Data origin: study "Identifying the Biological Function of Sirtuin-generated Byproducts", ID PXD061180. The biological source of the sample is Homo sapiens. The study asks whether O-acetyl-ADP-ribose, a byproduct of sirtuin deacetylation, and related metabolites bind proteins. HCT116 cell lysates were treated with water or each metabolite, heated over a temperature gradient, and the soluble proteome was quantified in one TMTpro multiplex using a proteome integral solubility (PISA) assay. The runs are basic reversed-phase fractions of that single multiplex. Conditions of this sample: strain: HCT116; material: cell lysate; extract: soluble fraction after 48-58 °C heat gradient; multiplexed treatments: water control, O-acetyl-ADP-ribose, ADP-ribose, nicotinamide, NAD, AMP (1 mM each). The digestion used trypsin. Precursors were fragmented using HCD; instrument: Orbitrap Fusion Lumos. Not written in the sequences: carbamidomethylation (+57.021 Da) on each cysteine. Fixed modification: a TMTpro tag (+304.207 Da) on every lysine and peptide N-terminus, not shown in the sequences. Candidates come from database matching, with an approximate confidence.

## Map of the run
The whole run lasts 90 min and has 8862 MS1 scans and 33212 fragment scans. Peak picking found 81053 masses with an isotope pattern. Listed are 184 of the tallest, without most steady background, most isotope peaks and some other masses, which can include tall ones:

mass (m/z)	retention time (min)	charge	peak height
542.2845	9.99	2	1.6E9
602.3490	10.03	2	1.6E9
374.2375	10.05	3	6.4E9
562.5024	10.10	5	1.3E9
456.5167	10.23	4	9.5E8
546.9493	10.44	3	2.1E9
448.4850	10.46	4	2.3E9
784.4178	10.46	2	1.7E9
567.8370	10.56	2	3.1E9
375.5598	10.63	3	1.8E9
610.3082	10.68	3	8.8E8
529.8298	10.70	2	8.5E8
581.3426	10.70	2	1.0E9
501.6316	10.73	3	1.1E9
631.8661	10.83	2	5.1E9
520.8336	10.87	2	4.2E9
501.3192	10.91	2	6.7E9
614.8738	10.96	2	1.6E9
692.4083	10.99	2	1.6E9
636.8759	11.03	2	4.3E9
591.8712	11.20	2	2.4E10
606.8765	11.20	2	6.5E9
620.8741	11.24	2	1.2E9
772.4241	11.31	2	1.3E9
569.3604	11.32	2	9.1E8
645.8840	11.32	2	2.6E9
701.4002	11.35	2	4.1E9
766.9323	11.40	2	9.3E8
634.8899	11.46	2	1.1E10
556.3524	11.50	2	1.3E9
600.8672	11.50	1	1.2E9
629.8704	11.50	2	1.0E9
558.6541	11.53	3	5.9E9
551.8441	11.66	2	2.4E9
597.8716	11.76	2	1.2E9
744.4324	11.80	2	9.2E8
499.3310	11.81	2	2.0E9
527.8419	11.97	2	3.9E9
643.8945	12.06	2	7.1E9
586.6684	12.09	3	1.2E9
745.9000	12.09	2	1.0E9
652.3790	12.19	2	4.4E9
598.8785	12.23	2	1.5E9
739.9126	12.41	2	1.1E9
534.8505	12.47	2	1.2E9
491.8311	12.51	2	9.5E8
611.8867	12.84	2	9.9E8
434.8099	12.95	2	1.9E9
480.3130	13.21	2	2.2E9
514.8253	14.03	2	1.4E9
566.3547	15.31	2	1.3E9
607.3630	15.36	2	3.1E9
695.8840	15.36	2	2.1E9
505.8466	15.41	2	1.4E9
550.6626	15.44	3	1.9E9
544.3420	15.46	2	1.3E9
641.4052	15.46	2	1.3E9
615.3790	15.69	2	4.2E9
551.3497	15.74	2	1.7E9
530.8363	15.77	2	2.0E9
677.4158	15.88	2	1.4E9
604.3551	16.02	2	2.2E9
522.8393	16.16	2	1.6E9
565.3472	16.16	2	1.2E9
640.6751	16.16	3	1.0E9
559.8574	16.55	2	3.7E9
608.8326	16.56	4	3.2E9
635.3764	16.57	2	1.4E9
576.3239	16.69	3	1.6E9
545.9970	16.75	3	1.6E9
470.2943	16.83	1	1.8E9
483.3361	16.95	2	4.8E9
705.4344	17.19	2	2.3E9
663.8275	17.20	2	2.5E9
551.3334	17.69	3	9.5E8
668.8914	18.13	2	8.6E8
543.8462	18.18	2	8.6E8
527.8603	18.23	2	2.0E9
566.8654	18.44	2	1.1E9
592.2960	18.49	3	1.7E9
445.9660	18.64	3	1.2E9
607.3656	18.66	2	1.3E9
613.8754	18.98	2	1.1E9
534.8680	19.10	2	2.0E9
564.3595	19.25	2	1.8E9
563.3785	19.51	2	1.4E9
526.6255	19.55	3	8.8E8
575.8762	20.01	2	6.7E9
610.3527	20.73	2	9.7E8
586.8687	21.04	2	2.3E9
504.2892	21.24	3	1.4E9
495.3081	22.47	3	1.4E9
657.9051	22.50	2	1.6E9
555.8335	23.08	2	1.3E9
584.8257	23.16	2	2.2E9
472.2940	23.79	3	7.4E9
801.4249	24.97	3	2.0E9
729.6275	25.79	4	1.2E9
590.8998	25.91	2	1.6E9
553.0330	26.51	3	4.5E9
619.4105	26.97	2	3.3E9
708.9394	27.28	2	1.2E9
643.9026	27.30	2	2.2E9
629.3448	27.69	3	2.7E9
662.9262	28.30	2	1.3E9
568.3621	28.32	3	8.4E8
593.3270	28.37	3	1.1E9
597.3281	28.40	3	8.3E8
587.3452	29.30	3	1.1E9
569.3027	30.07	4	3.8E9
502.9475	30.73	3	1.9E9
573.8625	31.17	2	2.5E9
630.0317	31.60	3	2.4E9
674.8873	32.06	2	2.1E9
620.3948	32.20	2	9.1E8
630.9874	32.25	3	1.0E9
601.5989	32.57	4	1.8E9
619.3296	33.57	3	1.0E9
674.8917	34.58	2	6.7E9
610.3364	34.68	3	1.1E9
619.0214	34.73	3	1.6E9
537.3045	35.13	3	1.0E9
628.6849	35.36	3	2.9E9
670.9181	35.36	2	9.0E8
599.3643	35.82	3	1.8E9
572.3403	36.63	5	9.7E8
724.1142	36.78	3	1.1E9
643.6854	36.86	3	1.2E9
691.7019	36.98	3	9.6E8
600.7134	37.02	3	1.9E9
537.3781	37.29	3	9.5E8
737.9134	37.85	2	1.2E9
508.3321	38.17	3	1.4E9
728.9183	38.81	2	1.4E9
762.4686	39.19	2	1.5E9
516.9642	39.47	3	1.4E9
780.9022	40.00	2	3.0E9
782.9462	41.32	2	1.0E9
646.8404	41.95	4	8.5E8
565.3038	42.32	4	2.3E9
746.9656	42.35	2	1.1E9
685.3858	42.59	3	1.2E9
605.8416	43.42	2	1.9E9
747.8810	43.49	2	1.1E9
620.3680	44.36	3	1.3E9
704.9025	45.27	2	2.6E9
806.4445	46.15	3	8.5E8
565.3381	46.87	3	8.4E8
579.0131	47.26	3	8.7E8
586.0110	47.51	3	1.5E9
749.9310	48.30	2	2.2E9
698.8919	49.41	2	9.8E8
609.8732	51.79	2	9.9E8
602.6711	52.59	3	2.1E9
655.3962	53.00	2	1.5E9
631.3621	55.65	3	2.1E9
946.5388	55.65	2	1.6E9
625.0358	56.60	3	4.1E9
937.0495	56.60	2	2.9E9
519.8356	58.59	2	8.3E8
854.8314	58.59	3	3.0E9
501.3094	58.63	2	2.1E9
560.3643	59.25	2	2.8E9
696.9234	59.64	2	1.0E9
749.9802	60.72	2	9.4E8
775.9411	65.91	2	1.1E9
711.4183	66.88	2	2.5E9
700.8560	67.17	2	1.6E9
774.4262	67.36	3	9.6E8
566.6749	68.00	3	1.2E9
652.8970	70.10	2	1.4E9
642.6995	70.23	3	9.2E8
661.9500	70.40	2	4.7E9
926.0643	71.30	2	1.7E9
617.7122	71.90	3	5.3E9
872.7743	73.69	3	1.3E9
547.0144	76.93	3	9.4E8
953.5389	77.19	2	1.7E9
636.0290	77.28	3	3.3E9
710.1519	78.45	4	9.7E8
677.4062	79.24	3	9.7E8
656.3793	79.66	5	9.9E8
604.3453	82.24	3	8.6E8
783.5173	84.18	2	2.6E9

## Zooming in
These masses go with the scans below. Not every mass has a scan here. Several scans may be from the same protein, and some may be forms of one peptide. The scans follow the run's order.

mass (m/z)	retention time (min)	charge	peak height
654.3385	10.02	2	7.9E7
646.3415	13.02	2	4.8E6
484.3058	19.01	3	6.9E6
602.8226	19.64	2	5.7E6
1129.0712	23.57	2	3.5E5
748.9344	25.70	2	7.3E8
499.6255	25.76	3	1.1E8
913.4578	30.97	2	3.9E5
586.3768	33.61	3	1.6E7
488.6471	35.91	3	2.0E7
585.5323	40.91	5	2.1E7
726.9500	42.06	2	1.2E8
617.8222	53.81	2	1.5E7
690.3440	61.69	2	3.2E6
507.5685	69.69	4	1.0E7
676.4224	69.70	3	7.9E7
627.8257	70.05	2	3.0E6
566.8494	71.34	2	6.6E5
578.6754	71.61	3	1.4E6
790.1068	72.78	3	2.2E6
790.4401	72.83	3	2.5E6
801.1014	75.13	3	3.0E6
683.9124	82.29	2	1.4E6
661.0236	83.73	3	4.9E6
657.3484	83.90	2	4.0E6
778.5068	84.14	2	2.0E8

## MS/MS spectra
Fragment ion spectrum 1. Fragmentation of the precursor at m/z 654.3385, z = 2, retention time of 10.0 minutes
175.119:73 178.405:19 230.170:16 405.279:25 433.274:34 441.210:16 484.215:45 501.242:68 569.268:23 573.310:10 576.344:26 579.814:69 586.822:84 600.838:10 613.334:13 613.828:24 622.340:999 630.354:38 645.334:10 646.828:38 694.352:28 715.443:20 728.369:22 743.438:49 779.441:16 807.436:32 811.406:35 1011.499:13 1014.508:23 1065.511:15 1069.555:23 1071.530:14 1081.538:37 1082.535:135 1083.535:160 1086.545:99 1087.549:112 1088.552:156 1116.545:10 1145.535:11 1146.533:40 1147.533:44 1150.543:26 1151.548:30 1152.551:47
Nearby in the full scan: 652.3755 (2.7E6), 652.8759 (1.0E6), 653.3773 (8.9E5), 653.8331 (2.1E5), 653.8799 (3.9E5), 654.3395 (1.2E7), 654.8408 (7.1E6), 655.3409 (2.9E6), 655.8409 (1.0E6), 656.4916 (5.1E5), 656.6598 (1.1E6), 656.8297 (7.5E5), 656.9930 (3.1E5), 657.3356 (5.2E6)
Leading candidate: QM[+15.9949]NIPGGDR, probability 90%
Source protein: Testin (TES, Q9UGI8)
Fragment assignments: 175.119: y1; 405.279: a1; 433.274: b1; 484.215: y5-NH3; 501.242: y5; 622.340: p-CH4SO++; 630.354: b3-CH4SO; 645.334: p-H2O++; 694.352: b3; 728.369: y7; 743.438: b4-CH4SO; 779.441: a4; 807.436: b4; 811.406: y8-CH4SO; 1069.555: b8-CH4SO

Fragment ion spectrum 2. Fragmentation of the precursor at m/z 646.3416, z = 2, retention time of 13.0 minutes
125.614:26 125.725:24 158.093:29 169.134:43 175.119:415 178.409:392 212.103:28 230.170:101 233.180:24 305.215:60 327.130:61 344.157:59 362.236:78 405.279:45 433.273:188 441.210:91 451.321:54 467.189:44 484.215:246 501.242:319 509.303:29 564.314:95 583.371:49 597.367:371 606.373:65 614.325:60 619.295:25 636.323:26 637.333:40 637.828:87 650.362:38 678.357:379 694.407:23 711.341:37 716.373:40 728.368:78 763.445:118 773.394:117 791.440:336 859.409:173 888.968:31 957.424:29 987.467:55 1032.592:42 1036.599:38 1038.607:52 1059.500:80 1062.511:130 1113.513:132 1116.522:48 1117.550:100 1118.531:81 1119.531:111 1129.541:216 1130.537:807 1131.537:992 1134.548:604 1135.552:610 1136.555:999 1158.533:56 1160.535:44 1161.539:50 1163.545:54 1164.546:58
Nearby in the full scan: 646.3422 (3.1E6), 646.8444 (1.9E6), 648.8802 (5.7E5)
Compared with scan 1, the neutral mass is about 15.99 Da lighter. Recurring here: scan 1's b1, y1, y5 and y7. Moved by the same mass: scan 1's b3 to 678.357, b4 to 791.440.
Leading candidate: QMNIPGGDR, probability 99%
Source protein: Testin (TES, Q9UGI8)
Fragment assignments: 158.093: y1-NH3; 175.119: y1; 212.103: int. PGG; 305.215: intact tag; 327.130: int. PGGD; 405.279: a1; 433.273: b1; 484.215: y5-NH3; 501.242: y5; 564.314: b2; 614.325: y6; 637.333: p-H2O++; 637.828: p-NH3++; 650.362: a3; 678.357: b3; 711.341: y7-NH3; 728.368: y7; 763.445: a4; 791.440: b4; 859.409: y8

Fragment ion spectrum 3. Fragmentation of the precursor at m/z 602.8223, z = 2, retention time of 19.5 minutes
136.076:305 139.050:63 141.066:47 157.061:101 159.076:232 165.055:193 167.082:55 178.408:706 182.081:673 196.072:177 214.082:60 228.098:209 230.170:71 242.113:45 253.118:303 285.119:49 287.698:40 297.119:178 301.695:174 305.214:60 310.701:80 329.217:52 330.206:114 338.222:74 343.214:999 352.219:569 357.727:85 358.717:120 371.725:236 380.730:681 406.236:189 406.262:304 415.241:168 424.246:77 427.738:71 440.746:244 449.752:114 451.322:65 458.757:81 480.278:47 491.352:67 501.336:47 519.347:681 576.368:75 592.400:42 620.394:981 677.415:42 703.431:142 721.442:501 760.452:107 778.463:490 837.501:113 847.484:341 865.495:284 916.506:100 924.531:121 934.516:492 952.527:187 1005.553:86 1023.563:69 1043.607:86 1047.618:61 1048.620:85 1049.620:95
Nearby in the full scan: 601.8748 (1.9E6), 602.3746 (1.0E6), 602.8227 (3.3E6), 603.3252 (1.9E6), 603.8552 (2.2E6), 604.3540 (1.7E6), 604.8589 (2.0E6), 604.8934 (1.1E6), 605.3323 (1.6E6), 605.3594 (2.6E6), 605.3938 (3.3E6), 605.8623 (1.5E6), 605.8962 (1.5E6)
Leading candidate: TLTTGSSAY, probability 99%
Source protein: FYVE and coiled-coil domain-containing protein 1 (FYCO1, Q9BQS8)
Fragment assignments: 136.076: imm(Y); 141.066: int. TG-H2O; 159.076: int. TG; 182.081: y1; 253.118: y2; 305.214: intact tag; 406.262: b1; 491.352: a2; 501.336: b2-H2O; 519.347: b2; 592.400: a3; 620.394: b3; 703.431: b4-H2O; 721.442: b4; 760.452: b5-H2O; 778.463: b5; 837.501: a6; 847.484: b6-H2O; 865.495: b6; 924.531: a7; 934.516: b7-H2O; 952.527: b7; 1005.553: b8-H2O; 1023.563: b8

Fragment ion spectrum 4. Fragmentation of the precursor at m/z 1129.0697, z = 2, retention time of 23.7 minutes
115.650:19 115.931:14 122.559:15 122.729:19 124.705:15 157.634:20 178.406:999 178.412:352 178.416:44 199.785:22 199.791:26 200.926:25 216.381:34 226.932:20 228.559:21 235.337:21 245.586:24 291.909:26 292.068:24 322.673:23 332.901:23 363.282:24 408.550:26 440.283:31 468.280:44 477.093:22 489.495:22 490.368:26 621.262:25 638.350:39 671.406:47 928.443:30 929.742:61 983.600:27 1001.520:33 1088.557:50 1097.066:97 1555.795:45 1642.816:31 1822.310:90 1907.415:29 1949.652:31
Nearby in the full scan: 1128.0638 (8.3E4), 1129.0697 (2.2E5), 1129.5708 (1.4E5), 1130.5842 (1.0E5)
Leading candidate: YM[+15.9949]SPEQISSQDYGK, probability 90%
Source protein: Interferon-induced, double-stranded RNA-activated protein kinase (EIF2AK2, P19525)
Fragment assignments: 440.283: a1; 468.280: b1; 638.350: b3-CH4SO; 671.406: y3; 928.443: b5; 1001.520: y6; 1088.557: y7; 1097.066: p-CH4SO++; 1555.795: y11; 1642.816: y12

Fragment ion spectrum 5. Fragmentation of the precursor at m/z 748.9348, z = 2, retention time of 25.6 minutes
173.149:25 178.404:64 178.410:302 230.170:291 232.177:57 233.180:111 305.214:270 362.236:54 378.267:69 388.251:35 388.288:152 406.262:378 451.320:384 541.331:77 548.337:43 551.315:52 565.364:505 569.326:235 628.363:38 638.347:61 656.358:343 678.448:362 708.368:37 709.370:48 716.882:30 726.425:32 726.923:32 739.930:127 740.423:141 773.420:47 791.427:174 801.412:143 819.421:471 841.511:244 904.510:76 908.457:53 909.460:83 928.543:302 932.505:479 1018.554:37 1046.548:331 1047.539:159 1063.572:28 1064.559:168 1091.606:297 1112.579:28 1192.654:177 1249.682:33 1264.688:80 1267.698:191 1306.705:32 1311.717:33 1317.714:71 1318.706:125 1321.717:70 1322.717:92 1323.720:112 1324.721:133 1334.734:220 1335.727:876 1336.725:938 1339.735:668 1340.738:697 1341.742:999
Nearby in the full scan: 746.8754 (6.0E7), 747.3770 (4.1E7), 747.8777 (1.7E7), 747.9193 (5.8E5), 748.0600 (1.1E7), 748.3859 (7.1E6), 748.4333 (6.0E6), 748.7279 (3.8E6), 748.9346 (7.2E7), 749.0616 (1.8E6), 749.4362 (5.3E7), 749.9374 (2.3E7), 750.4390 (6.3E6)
Leading candidate: TYSYLNK, probability 99%
Source protein: NPC intracellular cholesterol transporter 2 (NPC2, P61916)
Fragment assignments: 305.214: intact tag; 378.267: a1; 406.262: b1; 451.320: y1; 541.331: a2; 548.337: y2-NH3; 551.315: b2-H2O; 565.364: y2; 569.326: b2; 628.363: a3; 638.347: b3-H2O; 656.358: b3; 678.448: y3; 739.930: p-H2O++; 740.423: p-NH3++; 791.427: a4; 801.412: b4-H2O; 819.421: b4; 841.511: y4; 904.510: a5; 928.543: y5; 932.505: b5; 1018.554: a6; 1046.548: b6; 1091.606: y6

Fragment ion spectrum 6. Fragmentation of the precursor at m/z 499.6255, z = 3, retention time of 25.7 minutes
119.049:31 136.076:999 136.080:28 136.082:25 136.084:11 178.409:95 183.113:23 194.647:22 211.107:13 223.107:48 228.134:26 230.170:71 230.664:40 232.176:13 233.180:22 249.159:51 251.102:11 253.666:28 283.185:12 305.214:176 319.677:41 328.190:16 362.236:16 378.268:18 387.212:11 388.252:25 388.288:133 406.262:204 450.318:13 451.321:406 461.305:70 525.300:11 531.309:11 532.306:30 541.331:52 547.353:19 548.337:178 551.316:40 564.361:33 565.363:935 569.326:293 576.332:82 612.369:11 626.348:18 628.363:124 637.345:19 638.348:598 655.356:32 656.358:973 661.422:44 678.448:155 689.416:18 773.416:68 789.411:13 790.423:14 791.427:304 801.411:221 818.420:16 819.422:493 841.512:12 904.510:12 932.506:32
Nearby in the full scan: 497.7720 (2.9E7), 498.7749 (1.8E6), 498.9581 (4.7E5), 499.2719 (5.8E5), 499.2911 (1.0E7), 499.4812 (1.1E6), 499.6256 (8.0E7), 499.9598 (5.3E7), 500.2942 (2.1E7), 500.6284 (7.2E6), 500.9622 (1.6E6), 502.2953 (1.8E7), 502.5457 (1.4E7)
The same neutral mass as scan 5, in a different charge state and at about the same time. Recurring here: that scan's b2, b3, b4, b5, y1, y2, y3 and y4.
Leading candidate: TYSYLNK, probability 99%
Source protein: NPC intracellular cholesterol transporter 2 (NPC2, P61916)
Fragment assignments: 136.076: imm(Y); 223.107: int. YS-CO; 228.134: int. LN; 251.102: int. YS; 283.185: y2++; 305.214: intact tag; 378.268: a1; 406.262: b1; 451.321: y1; 541.331: a2; 547.353: y2-H2O; 548.337: y2-NH3; 551.316: b2-H2O; 565.363: y2; 569.326: b2; 628.363: a3; 638.348: b3-H2O; 656.358: b3; 661.422: y3-NH3; 678.448: y3; 791.427: a4; 801.411: b4-H2O; 819.422: b4; 841.512: y4; 904.510: a5; 932.506: b5

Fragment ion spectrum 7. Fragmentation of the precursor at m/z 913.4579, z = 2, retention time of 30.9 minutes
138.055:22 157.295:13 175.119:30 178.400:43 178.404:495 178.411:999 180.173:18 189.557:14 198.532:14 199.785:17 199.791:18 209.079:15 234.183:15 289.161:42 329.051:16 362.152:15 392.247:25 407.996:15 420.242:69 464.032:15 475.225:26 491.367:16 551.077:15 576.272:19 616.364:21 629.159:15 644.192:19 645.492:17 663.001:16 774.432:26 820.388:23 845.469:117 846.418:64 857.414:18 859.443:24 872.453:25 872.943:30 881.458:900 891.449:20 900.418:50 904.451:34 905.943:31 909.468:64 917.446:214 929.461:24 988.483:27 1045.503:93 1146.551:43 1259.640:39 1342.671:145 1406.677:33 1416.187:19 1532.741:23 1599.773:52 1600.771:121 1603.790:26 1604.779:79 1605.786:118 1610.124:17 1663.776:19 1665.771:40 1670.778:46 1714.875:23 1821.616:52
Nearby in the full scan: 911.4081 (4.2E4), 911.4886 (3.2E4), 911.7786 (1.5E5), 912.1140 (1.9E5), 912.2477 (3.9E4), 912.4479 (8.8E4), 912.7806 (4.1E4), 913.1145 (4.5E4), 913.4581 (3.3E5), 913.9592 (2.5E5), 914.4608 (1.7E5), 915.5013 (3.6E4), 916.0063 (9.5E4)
Leading candidate: DM[+15.9949]LTGAPPFTGENR, probability 99%
Source protein: Ribosomal protein S6 kinase beta-1 (RPS6KB1, P23443)
Fragment assignments: 175.119: y1; 289.161: y2; 392.247: a1; 420.242: b1; 475.225: y4; 576.272: y5; 616.364: b3-CH4SO; 774.432: b5-CH4SO; 820.388: y7; 845.469: b6-CH4SO; 881.458: p-CH4SO++; 891.449: b6-H2O; 900.418: y8-NH3; 904.451: p-H2O++; 909.468: b6; 917.446: y8; 988.483: y9; 1045.503: y10; 1146.551: y11; 1259.640: y12; 1342.671: y13-CH4SO; 1406.677: y13

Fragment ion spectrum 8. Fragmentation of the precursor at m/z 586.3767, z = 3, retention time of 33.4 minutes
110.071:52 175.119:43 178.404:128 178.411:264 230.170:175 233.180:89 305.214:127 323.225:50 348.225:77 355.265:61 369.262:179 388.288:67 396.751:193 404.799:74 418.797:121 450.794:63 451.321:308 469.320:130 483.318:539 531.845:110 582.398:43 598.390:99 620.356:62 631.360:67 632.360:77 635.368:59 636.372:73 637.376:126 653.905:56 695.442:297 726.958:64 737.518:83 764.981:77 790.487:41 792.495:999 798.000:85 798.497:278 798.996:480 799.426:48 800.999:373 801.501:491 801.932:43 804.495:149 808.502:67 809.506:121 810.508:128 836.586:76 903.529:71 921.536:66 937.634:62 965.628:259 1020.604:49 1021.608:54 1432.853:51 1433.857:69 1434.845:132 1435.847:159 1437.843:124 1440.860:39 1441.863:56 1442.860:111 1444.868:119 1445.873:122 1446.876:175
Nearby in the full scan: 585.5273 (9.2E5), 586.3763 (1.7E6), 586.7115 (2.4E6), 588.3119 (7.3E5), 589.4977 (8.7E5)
Leading candidate: KVEPPFK, probability 99%
Source protein: Ribosomal protein S6 kinase beta-1 (RPS6KB1, P23443)
Fragment assignments: 305.214: intact tag; 348.225: y3++; 369.262: b1++; 396.751: y4++; 418.797: b2++; 451.321: y1; 483.318: b3++; 531.845: b4++; 598.390: y2; 653.905: b6++; 695.442: y3; 737.518: b1; 792.495: y4; 836.586: b2; 903.529: y5-H2O; 921.536: y5; 937.634: a3; 965.628: b3; 1020.604: y6; 1021.608: y6 M+1

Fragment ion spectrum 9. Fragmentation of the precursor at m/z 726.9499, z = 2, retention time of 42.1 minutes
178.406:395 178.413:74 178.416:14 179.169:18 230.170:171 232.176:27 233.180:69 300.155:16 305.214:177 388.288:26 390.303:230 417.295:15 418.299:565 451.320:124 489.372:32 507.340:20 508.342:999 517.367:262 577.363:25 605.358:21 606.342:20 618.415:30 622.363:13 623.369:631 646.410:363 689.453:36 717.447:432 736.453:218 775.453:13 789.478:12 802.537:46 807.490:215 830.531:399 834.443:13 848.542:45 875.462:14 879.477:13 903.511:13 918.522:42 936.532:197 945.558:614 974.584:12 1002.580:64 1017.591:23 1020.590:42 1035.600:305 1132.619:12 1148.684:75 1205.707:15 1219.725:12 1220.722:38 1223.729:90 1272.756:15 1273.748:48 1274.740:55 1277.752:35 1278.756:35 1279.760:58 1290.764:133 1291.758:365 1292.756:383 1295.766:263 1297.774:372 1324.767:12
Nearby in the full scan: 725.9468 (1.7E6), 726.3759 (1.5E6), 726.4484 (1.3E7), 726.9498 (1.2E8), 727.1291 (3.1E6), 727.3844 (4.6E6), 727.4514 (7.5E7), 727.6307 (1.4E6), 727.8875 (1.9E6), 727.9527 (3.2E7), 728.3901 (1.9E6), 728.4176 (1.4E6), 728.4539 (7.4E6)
Leading candidate: none found

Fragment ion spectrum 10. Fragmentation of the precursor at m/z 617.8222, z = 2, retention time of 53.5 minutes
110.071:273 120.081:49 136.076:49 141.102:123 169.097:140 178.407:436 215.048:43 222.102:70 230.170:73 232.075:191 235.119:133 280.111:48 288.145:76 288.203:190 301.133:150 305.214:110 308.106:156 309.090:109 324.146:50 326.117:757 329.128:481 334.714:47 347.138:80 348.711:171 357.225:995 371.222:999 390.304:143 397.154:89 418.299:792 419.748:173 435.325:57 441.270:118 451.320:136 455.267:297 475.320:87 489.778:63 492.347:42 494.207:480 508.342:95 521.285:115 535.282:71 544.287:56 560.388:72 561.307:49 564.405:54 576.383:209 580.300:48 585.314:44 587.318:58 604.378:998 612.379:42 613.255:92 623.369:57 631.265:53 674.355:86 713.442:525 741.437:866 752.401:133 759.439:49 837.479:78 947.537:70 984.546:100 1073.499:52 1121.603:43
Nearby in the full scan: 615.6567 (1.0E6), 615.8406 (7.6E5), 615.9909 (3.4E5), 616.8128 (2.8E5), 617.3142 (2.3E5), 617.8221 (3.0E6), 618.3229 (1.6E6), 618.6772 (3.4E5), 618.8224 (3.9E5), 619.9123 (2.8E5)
Leading candidate: LWHPACF, probability 99%
Source protein: Testin (TES, Q9UGI8)
Fragment assignments: 110.071: imm(H); 120.081: imm(F); 141.102: int. PA-CO; 169.097: int. PA; 232.075: int. AC; 235.119: int. HP; 305.214: intact tag; 308.106: y2-H2O; 324.146: int. WH; 326.117: y2; 329.128: int. PAC; 390.304: a1; 397.154: y3; 418.299: b1; 419.748: b4++; 455.267: b5++; 494.207: y4; 535.282: b6++; 576.383: a2; 604.378: b2; 631.265: y5; 713.442: a3; 741.437: b3

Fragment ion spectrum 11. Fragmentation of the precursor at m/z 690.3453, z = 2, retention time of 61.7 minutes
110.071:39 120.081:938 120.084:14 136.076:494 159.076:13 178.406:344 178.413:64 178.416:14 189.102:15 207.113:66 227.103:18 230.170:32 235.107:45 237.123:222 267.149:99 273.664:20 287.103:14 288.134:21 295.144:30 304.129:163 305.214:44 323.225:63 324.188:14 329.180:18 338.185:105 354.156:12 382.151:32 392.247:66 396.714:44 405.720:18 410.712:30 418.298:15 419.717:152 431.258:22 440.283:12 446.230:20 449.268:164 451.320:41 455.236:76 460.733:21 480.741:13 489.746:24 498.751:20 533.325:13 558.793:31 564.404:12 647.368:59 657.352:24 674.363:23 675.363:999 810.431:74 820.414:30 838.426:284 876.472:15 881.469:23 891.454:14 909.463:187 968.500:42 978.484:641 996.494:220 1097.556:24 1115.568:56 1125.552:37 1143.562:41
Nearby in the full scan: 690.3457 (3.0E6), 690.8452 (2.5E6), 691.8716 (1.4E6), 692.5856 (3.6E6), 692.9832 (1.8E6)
Leading candidate: SGPEYASFFA, probability 99%
Source protein: V-type proton ATPase 16 kDa proteolipid subunit c (ATP6V0C, P27449)
Fragment assignments: 120.081: imm(F); 136.076: imm(Y); 159.076: int. AS; 207.113: int. YA-CO; 227.103: int. PE; 235.107: int. YA; 237.123: y2; 267.149: int. FF-CO; 295.144: int. FF; 305.214: intact tag; 392.247: b1; 431.258: b2-H2O; 449.268: b2; 647.368: a4; 657.352: b4-H2O; 675.363: b4; 810.431: a5; 820.414: b5-H2O; 838.426: b5; 881.469: a6; 891.454: b6-H2O; 909.463: b6; 968.500: a7; 978.484: b7-H2O; 996.494: b7; 1115.568: a8; 1125.552: b8-H2O; 1143.562: b8

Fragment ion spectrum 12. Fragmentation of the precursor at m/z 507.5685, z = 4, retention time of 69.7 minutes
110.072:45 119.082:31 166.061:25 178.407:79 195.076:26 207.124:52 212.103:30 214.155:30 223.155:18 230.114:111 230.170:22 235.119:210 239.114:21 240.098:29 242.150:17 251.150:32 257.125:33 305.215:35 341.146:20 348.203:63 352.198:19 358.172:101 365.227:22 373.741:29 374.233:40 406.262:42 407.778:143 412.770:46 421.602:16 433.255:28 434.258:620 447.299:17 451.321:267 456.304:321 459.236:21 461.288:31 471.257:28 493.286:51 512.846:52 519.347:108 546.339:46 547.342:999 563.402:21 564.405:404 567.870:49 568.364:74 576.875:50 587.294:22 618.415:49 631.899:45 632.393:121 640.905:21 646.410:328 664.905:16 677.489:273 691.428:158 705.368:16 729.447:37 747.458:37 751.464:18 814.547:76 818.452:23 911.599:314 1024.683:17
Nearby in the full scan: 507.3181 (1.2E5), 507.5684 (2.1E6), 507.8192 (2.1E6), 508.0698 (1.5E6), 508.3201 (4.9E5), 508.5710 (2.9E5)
Leading candidate: ELVTQQLPHLLK, probability 99%
Source protein: Protein S100-A13 (S100A13, Q99584)
Fragment assignments: 110.072: imm(H); 207.124: int. PH-CO; 212.103: int. TQ-H2O; 214.155: int. QL-CO; 223.155: int. HL-CO; 230.114: int. TQ; 235.119: int. PH; 242.150: int. QL; 251.150: int. HL; 257.125: int. QQ; 305.215: intact tag; 348.203: int. LPH; 358.172: int. TQQ; 406.262: a1; 407.778: y4++; 434.258: b1; 451.321: y1; 456.304: y5++; 461.288: y9+++; 471.257: int. TQQL; 512.846: y6++; 519.347: a2; 547.342: b2; 564.405: y2; 568.364: y7-NH3++; 576.875: y7++; 618.415: a3; 632.393: y8-NH3++; 640.905: y8++; 646.410: b3; 677.489: y3; 691.428: y9++; 729.447: b4-H2O; 747.458: b4; 814.547: y4; 911.599: y5; 1024.683: y6

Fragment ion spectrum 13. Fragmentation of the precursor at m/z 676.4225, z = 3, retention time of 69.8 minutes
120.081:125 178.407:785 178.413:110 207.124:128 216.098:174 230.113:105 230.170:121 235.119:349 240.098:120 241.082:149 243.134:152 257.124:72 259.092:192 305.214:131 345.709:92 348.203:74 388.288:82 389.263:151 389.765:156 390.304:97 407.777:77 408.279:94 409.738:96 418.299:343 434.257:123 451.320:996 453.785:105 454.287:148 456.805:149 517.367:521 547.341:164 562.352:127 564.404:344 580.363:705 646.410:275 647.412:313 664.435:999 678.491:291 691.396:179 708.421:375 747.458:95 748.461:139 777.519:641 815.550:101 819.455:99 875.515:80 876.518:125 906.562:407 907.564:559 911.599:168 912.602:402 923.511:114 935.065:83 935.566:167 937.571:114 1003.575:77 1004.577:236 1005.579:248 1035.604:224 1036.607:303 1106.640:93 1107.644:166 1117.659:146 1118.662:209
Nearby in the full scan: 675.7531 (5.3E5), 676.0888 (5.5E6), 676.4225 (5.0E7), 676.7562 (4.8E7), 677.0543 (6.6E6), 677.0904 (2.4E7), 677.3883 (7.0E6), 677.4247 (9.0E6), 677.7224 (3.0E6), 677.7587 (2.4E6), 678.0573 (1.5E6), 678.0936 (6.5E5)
Same neutral mass as scan 12, in a different charge state and at about the same time. Shared peaks include that scan's b1, b2, b3, b4, y1, y2, y4++ and y5.
Leading candidate: ELVTQQLPHLLK, probability 99%
Source protein: Protein S100-A13 (S100A13, Q99584)
Fragment assignments: 305.214: intact tag; 407.777: y4++; 434.257: b1; 451.320: y1; 547.341: b2; 564.404: y2; 646.410: b3; 747.458: b4; 875.515: b5; 911.599: y5; 1003.575: b6

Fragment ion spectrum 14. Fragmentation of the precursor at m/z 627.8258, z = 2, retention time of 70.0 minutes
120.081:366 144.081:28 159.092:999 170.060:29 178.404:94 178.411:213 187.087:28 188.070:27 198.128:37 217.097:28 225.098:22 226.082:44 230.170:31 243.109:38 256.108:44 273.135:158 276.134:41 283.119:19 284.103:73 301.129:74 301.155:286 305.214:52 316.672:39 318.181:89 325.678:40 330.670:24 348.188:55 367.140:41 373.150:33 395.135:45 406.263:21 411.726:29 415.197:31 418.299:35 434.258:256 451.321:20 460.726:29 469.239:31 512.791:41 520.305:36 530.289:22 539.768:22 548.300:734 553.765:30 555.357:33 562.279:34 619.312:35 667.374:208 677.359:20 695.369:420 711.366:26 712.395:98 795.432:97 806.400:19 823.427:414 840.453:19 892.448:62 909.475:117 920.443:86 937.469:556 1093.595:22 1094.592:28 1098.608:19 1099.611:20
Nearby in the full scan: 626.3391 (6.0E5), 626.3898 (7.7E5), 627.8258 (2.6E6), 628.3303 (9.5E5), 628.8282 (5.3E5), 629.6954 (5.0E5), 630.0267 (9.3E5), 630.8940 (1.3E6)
Leading candidate: ENFQNWL, probability 95%
Source protein: Transgelin-2 (TAGLN2, P37802)
Fragment assignments: 120.081: imm(F); 159.092: imm(W); 243.109: int. QN; 273.135: int. NW-CO; 276.134: int. FQ; 301.129: int. NW; 305.214: intact tag; 318.181: y2; 406.263: a1; 415.197: y3-NH3; 434.258: b1; 520.305: a2; 530.289: b2-H2O; 548.300: b2; 619.312: p-NH3++; 667.374: a3; 677.359: b3-H2O; 695.369: b3; 795.432: a4; 806.400: b4-NH3; 823.427: b4; 909.475: a5; 920.443: b5-NH3; 937.469: b5

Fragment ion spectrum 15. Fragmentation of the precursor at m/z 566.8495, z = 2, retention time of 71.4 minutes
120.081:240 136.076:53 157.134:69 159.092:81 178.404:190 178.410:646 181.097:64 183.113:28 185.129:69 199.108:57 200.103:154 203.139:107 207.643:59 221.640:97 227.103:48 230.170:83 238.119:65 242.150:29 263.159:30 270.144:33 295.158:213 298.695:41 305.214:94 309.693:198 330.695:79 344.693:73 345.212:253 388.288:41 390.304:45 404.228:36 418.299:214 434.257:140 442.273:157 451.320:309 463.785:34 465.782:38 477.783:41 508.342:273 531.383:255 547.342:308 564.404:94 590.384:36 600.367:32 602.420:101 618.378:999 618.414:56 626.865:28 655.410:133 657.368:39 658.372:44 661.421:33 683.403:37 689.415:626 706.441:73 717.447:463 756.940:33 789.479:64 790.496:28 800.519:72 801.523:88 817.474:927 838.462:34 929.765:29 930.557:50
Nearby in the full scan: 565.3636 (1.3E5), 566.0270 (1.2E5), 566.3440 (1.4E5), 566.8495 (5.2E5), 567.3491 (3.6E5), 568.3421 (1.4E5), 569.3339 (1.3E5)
Leading candidate: ELAAQLAL, probability 99%
Source protein: FYVE and coiled-coil domain-containing protein 1 (FYCO1, Q9BQS8)
Fragment assignments: 185.129: y2-H2O; 203.139: y2; 305.214: intact tag; 434.257: b1; 547.342: b2; 590.384: a3; 600.367: b3-H2O; 618.378: b3; 661.421: a4; 689.415: b4; 789.479: a5; 817.474: b5; 930.557: b6

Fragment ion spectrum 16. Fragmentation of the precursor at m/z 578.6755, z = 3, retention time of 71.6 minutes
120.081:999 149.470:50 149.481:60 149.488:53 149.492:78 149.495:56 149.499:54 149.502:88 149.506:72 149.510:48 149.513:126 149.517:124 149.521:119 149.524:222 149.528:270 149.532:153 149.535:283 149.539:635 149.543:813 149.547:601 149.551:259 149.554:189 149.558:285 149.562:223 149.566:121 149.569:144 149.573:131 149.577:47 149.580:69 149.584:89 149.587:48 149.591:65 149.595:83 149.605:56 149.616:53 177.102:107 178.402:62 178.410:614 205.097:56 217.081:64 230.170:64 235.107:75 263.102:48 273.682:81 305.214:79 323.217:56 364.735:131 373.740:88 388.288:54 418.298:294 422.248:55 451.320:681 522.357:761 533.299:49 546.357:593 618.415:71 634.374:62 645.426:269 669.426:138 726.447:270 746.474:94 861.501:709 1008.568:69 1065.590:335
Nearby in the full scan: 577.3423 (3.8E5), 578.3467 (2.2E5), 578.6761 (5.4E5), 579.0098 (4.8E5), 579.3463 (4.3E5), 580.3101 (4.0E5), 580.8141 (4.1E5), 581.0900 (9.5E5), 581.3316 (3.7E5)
Leading candidate: IQVTDFGFAK, probability 90%; alternatively LQVTDFGFAK, probability 5%
Source protein: Isoform 2 of cAMP-dependent protein kinase catalytic subunit beta (PRKACB, P22694-2) (or a close relative)
Fragment assignments, taking the likeliest candidate: 120.081: imm(F); 177.102: int. FG-CO; 205.097: int. FG; 217.081: int. TD; 235.107: int. DF-CO; 263.102: int. DF; 305.214: intact tag; 418.298: b1; 451.320: y1; 522.357: y2; 546.357: b2; 645.426: b3; 669.426: y3; 726.447: y4; 746.474: b4; 861.501: b5; 1008.568: b6; 1065.590: b7

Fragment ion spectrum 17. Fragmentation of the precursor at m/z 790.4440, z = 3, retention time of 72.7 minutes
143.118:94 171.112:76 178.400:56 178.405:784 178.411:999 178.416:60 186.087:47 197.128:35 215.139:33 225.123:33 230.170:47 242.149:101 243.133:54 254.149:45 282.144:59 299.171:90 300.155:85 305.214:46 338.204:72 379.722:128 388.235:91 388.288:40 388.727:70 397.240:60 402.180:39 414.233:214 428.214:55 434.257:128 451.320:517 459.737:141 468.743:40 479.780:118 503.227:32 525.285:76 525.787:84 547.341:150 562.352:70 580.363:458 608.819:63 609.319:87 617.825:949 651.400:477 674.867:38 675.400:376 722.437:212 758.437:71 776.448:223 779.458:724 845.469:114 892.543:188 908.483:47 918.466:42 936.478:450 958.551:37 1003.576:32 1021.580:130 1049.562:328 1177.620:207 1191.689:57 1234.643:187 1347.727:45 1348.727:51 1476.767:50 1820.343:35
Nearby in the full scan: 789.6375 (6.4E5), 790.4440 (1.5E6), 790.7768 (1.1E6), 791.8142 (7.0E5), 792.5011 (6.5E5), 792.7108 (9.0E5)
Leading candidate: ELQTCLQGLELGAAEK as its M+1 isotope, probability 99%
Source protein: FYVE and coiled-coil domain-containing protein 1 (FYCO1, Q9BQS8)
Fragment assignments: 143.118: int. GL-CO; 171.112: int. GL; 186.087: int. QG; 215.139: int. LE-CO; 225.123: int. LE-H2O; 242.149: int. LQ; 243.133: int. LE; 282.144: int. GLE-H2O; 299.171: int. LQG; 300.155: int. GLE; 305.214: intact tag; 402.180: int. CLQ; 428.214: int. QGLE; 434.257: b1; 451.320: y1; 503.227: int. LQTC; 547.341: b2; 562.352: y2-H2O; 580.363: y2; 651.400: y3; 675.400: b3; 722.437: y4; 758.437: b4-H2O; 776.448: b4; 779.458: y5; 892.543: y6; 908.483: a5; 918.466: b5-H2O; 936.478: b5; 1003.576: y7-H2O; 1021.580: y7; 1049.562: b6; 1177.620: b7; 1191.689: y9; 1234.643: b8; 1347.727: b9; 1348.727: b9 M+1; 1476.767: b10

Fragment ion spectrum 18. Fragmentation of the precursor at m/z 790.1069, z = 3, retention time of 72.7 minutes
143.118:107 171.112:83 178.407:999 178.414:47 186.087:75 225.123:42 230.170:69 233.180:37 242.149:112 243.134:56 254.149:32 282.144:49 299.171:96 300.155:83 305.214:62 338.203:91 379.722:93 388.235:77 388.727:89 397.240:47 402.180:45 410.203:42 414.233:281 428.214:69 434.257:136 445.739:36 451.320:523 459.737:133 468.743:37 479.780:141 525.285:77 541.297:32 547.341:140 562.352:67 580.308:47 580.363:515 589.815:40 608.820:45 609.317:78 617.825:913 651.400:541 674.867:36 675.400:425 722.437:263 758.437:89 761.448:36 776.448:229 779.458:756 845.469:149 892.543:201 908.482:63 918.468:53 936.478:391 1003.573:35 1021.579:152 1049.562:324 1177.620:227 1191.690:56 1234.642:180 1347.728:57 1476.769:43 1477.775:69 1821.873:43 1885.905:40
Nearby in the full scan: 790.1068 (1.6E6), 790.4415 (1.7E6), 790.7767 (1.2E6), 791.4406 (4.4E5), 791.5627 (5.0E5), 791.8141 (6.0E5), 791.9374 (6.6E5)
Leading candidate: ELQTCLQGLELGAAEK, probability 99%
Source protein: FYVE and coiled-coil domain-containing protein 1 (FYCO1, Q9BQS8)
Fragment assignments: 143.118: int. GL-CO; 171.112: int. GL; 186.087: int. QG; 225.123: int. LE-H2O; 242.149: int. LQ; 243.134: int. LE; 282.144: int. GLE-H2O; 299.171: int. LQG; 300.155: int. GLE; 305.214: intact tag; 402.180: int. CLQ; 428.214: int. QGLE; 434.257: b1; 451.320: y1; 547.341: b2; 562.352: y2-H2O; 580.363: y2; 651.400: y3; 675.400: b3; 722.437: y4; 758.437: b4-H2O; 761.448: y5-H2O; 776.448: b4; 779.458: y5; 892.543: y6; 908.482: a5; 918.468: b5-H2O; 936.478: b5; 1003.573: y7-H2O; 1021.579: y7; 1049.562: b6; 1177.620: b7; 1191.690: y9; 1234.642: b8; 1347.728: b9; 1476.769: b10; 1477.775: b10 M+1

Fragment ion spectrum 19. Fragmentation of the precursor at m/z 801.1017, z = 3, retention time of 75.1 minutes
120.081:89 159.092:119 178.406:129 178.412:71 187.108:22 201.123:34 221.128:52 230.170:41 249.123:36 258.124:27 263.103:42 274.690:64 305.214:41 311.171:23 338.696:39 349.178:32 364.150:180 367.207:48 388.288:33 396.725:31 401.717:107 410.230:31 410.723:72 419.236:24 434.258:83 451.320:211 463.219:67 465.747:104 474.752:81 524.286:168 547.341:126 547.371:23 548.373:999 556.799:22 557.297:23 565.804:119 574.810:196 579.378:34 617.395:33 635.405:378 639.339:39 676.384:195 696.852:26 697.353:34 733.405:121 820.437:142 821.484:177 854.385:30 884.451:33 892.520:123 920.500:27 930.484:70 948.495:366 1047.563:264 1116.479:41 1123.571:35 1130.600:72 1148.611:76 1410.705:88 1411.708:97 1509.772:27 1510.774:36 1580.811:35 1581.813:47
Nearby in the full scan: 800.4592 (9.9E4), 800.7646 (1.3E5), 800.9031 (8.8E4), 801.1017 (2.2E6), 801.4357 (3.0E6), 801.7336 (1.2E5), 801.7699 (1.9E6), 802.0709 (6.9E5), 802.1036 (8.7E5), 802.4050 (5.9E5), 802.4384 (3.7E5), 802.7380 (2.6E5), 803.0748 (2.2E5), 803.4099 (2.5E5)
Leading candidate: EIEGSQVTFDVAWSPK, probability 99%
Source protein: Di-N-acetylchitobiase (CTBS, Q01459)
Fragment assignments: 120.081: imm(F); 159.092: imm(W); 201.123: int. VT; 221.128: int. TF-CO; 249.123: int. TF; 258.124: int. AW; 263.103: int. FD; 274.690: y2++; 305.214: intact tag; 364.150: int. TFD; 434.258: b1; 451.320: y1; 463.219: int. VTFD; 547.341: b2; 548.373: y2; 617.395: y3-H2O; 635.405: y3; 676.384: b3; 733.405: b4; 820.437: b5; 821.484: y4; 892.520: y5; 920.500: a6; 930.484: b6-H2O; 948.495: b6; 1047.563: b7; 1130.600: b8-H2O; 1148.611: b8; 1410.705: b10; 1411.708: b10 M+1; 1509.772: b11; 1510.774: b11 M+1; 1580.811: b12; 1581.813: b12 M+1

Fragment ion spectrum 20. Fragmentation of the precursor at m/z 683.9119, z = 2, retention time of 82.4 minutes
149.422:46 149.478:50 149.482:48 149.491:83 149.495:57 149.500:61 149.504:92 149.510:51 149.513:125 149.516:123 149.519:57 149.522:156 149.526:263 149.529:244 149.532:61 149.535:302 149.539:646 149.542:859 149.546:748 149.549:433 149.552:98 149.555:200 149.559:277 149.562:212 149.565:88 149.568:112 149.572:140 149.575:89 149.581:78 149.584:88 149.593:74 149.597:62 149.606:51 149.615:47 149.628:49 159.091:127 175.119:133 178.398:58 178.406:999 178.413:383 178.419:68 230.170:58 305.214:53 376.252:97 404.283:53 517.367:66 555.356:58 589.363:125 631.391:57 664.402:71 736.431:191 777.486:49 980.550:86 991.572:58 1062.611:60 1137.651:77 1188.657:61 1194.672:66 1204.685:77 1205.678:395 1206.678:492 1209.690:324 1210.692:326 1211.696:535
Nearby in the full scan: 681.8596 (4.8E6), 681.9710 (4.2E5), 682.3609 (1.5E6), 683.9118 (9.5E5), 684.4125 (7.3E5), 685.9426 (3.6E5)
Leading candidate: AVNFPFLVR, probability 65%
Source protein: Isoform 2 of cAMP-dependent protein kinase catalytic subunit beta (PRKACB, P22694-2) (or a close relative), if the peptide is right
Fragment assignments: 175.119: y1; 305.214: intact tag; 376.252: b1; 589.363: b3; 631.391: y5; 736.431: b4; 980.550: b6; 991.572: y8

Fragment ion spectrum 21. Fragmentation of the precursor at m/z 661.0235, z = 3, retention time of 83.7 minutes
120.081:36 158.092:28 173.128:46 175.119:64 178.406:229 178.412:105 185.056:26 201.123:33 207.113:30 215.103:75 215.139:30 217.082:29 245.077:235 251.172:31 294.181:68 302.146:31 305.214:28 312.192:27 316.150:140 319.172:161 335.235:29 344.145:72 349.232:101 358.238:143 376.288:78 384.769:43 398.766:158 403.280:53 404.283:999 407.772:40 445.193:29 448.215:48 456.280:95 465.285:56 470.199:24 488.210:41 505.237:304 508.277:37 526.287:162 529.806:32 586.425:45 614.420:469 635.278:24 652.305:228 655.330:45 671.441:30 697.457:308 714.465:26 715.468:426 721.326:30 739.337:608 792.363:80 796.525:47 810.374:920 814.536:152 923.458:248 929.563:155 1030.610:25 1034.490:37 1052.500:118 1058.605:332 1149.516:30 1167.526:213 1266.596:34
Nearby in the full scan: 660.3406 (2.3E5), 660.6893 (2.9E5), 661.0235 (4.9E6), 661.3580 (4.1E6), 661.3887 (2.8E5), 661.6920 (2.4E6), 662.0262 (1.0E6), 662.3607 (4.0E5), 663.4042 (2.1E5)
Leading candidate: VPLTVDEIASFGEGSR, probability 99%
Source protein: FYVE and coiled-coil domain-containing protein 1 (FYCO1, Q9BQS8)
Fragment assignments: 120.081: imm(F); 158.092: y1-NH3; 173.128: int. TV-CO; 175.119: y1; 201.123: int. TV; 215.103: int. VD; 215.139: int. LT; 217.082: int. DE-CO; 245.077: int. DE; 294.181: int. PLT-H2O; 302.146: y3-NH3; 305.214: intact tag; 312.192: int. PLT; 316.150: int. TVD; 319.172: y3; 344.145: int. VDE; 376.288: a1; 404.283: b1; 445.193: int. TVDE; 448.215: y4; 488.210: y5-NH3; 505.237: y5; 526.287: int. PLTVD; 586.425: a3; 614.420: b3; 635.278: y6-NH3; 652.305: y6; 655.330: int. PLTVDE; 697.457: b4-H2O; 715.468: b4; 721.326: y7-H2O; 739.337: y7; 792.363: y8-H2O; 796.525: b5-H2O; 810.374: y8; 814.536: b5; 923.458: y9; 929.563: b6; 1030.610: a7; 1034.490: y10-H2O; 1052.500: y10; 1058.605: b7; 1149.516: y11-H2O; 1167.526: y11; 1266.596: y12

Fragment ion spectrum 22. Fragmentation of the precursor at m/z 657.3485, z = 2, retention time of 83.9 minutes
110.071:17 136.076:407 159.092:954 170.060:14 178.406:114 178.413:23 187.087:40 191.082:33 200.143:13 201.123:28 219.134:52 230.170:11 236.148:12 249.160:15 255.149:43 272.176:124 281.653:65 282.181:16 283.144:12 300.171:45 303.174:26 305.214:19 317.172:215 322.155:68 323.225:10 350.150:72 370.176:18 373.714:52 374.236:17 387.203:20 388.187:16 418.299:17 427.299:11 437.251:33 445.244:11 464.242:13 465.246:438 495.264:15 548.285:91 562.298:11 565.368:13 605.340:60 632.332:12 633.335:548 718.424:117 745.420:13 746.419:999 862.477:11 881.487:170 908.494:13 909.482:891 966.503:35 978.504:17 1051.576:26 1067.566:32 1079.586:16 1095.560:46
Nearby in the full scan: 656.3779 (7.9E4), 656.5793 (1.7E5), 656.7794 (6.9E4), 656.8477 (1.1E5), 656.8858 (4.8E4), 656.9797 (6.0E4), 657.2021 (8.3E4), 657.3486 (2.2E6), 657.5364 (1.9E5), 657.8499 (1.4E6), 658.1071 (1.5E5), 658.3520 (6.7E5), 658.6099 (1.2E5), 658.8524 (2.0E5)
Leading candidate: CPALYWLS, probability 99%
Source protein: S-formylglutathione hydrolase (ESD, P10768)
Fragment assignments: 136.076: imm(Y); 159.092: imm(W); 201.123: y2-H2O; 219.134: y2; 272.176: int. WL-CO; 282.181: int. PAL; 300.171: int. WL; 305.214: intact tag; 322.155: int. YW-CO; 350.150: int. YW; 387.203: y3-H2O; 437.251: a1; 445.244: int. PALY; 465.246: b1; 562.298: b2; 605.340: a3; 633.335: b3; 718.424: a4; 746.419: b4; 881.487: a5; 909.482: b5; 1067.566: a6; 1095.560: b6

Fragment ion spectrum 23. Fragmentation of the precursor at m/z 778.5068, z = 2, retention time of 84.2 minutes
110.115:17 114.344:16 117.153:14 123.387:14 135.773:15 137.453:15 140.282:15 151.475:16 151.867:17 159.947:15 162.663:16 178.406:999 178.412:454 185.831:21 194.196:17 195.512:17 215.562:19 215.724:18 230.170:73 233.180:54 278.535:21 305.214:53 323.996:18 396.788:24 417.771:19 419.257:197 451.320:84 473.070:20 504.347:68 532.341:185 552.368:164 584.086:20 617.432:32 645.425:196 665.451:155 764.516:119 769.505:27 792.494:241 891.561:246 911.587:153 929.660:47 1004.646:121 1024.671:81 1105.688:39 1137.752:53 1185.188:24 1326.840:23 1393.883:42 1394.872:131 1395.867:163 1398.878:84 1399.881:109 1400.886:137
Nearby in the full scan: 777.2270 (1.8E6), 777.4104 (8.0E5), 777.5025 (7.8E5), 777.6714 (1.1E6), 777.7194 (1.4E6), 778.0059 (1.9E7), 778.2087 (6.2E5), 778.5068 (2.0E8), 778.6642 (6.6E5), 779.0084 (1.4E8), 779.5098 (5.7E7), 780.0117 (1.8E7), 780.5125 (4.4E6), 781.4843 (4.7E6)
Leading candidate: NILFVITK, probability 99%
Source protein: Nascent polypeptide-associated complex subunit alpha (NACA, Q13765) (or a close relative)
Fragment assignments: 305.214: intact tag; 419.257: b1; 451.320: y1; 504.347: a2; 532.341: b2; 552.368: y2; 617.432: a3; 645.425: b3; 665.451: y3; 764.516: y4; 769.505: p-H2O++; 792.494: b4; 891.561: b5; 911.587: y5; 1004.646: b6; 1024.671: y6; 1105.688: b7; 1137.752: y7

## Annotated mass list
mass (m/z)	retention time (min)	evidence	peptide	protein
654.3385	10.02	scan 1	QM[+15.9949]NIPGGDR	TES
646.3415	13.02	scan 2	QMNIPGGDR	TES
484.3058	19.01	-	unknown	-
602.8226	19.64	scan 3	TLTTGSSAY	FYCO1
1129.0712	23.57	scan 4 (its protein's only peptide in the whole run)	YM[+15.9949]SPEQISSQDYGK	EIF2AK2 (rests on one peptide)
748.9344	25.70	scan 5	TYSYLNK	NPC2
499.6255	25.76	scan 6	TYSYLNK	NPC2
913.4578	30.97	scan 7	DM[+15.9949]LTGAPPFTGENR	RPS6KB1
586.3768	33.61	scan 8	KVEPPFK	RPS6KB1
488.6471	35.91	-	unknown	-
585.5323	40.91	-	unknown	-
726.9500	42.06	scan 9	unknown	-
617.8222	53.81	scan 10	LWHPACF	TES
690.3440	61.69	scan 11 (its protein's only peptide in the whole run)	SGPEYASFFA	ATP6V0C (rests on one peptide)
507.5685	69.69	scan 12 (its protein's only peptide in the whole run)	ELVTQQLPHLLK	S100A13 (rests on one peptide)
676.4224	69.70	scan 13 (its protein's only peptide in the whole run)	ELVTQQLPHLLK	S100A13 (rests on one peptide)
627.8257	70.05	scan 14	ENFQNWL	TAGLN2
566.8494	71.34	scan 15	ELAAQLAL	FYCO1
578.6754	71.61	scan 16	IQVTDFGFAK	PRKACB (or a close relative)
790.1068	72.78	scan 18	ELQTCLQGLELGAAEK	FYCO1
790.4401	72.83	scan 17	ELQTCLQGLELGAAEK as its M+1 isotope	FYCO1
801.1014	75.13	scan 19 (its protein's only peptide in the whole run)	EIEGSQVTFDVAWSPK	CTBS (rests on one peptide)
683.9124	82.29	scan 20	AVNFPFLVR (uncertain)	PRKACB (or a close relative), if the peptide is right
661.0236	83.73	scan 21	VPLTVDEIASFGEGSR	FYCO1
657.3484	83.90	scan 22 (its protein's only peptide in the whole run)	CPALYWLS	ESD (rests on one peptide)
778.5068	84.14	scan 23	NILFVITK	NACA (or a close relative)

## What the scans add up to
- Scans 1, 2 and 10: 2 peptides of Testin (TES, Q9UGI8). These scans cover residues 205-213 and 260-266 of its 421 residues.
- Scans 3, 15, 17, 18 and 21: 4 peptides of FYVE and coiled-coil domain-containing protein 1 (FYCO1, Q9BQS8). These scans cover residues 182-190, 314-329, 766-773 and 1350-1365 of its 1478 residues.
- Scans 7 and 8: 2 peptides of Ribosomal protein S6 kinase beta-1 (RPS6KB1, P23443). These scans cover residues 285-298 and 364-370 of its 525 residues.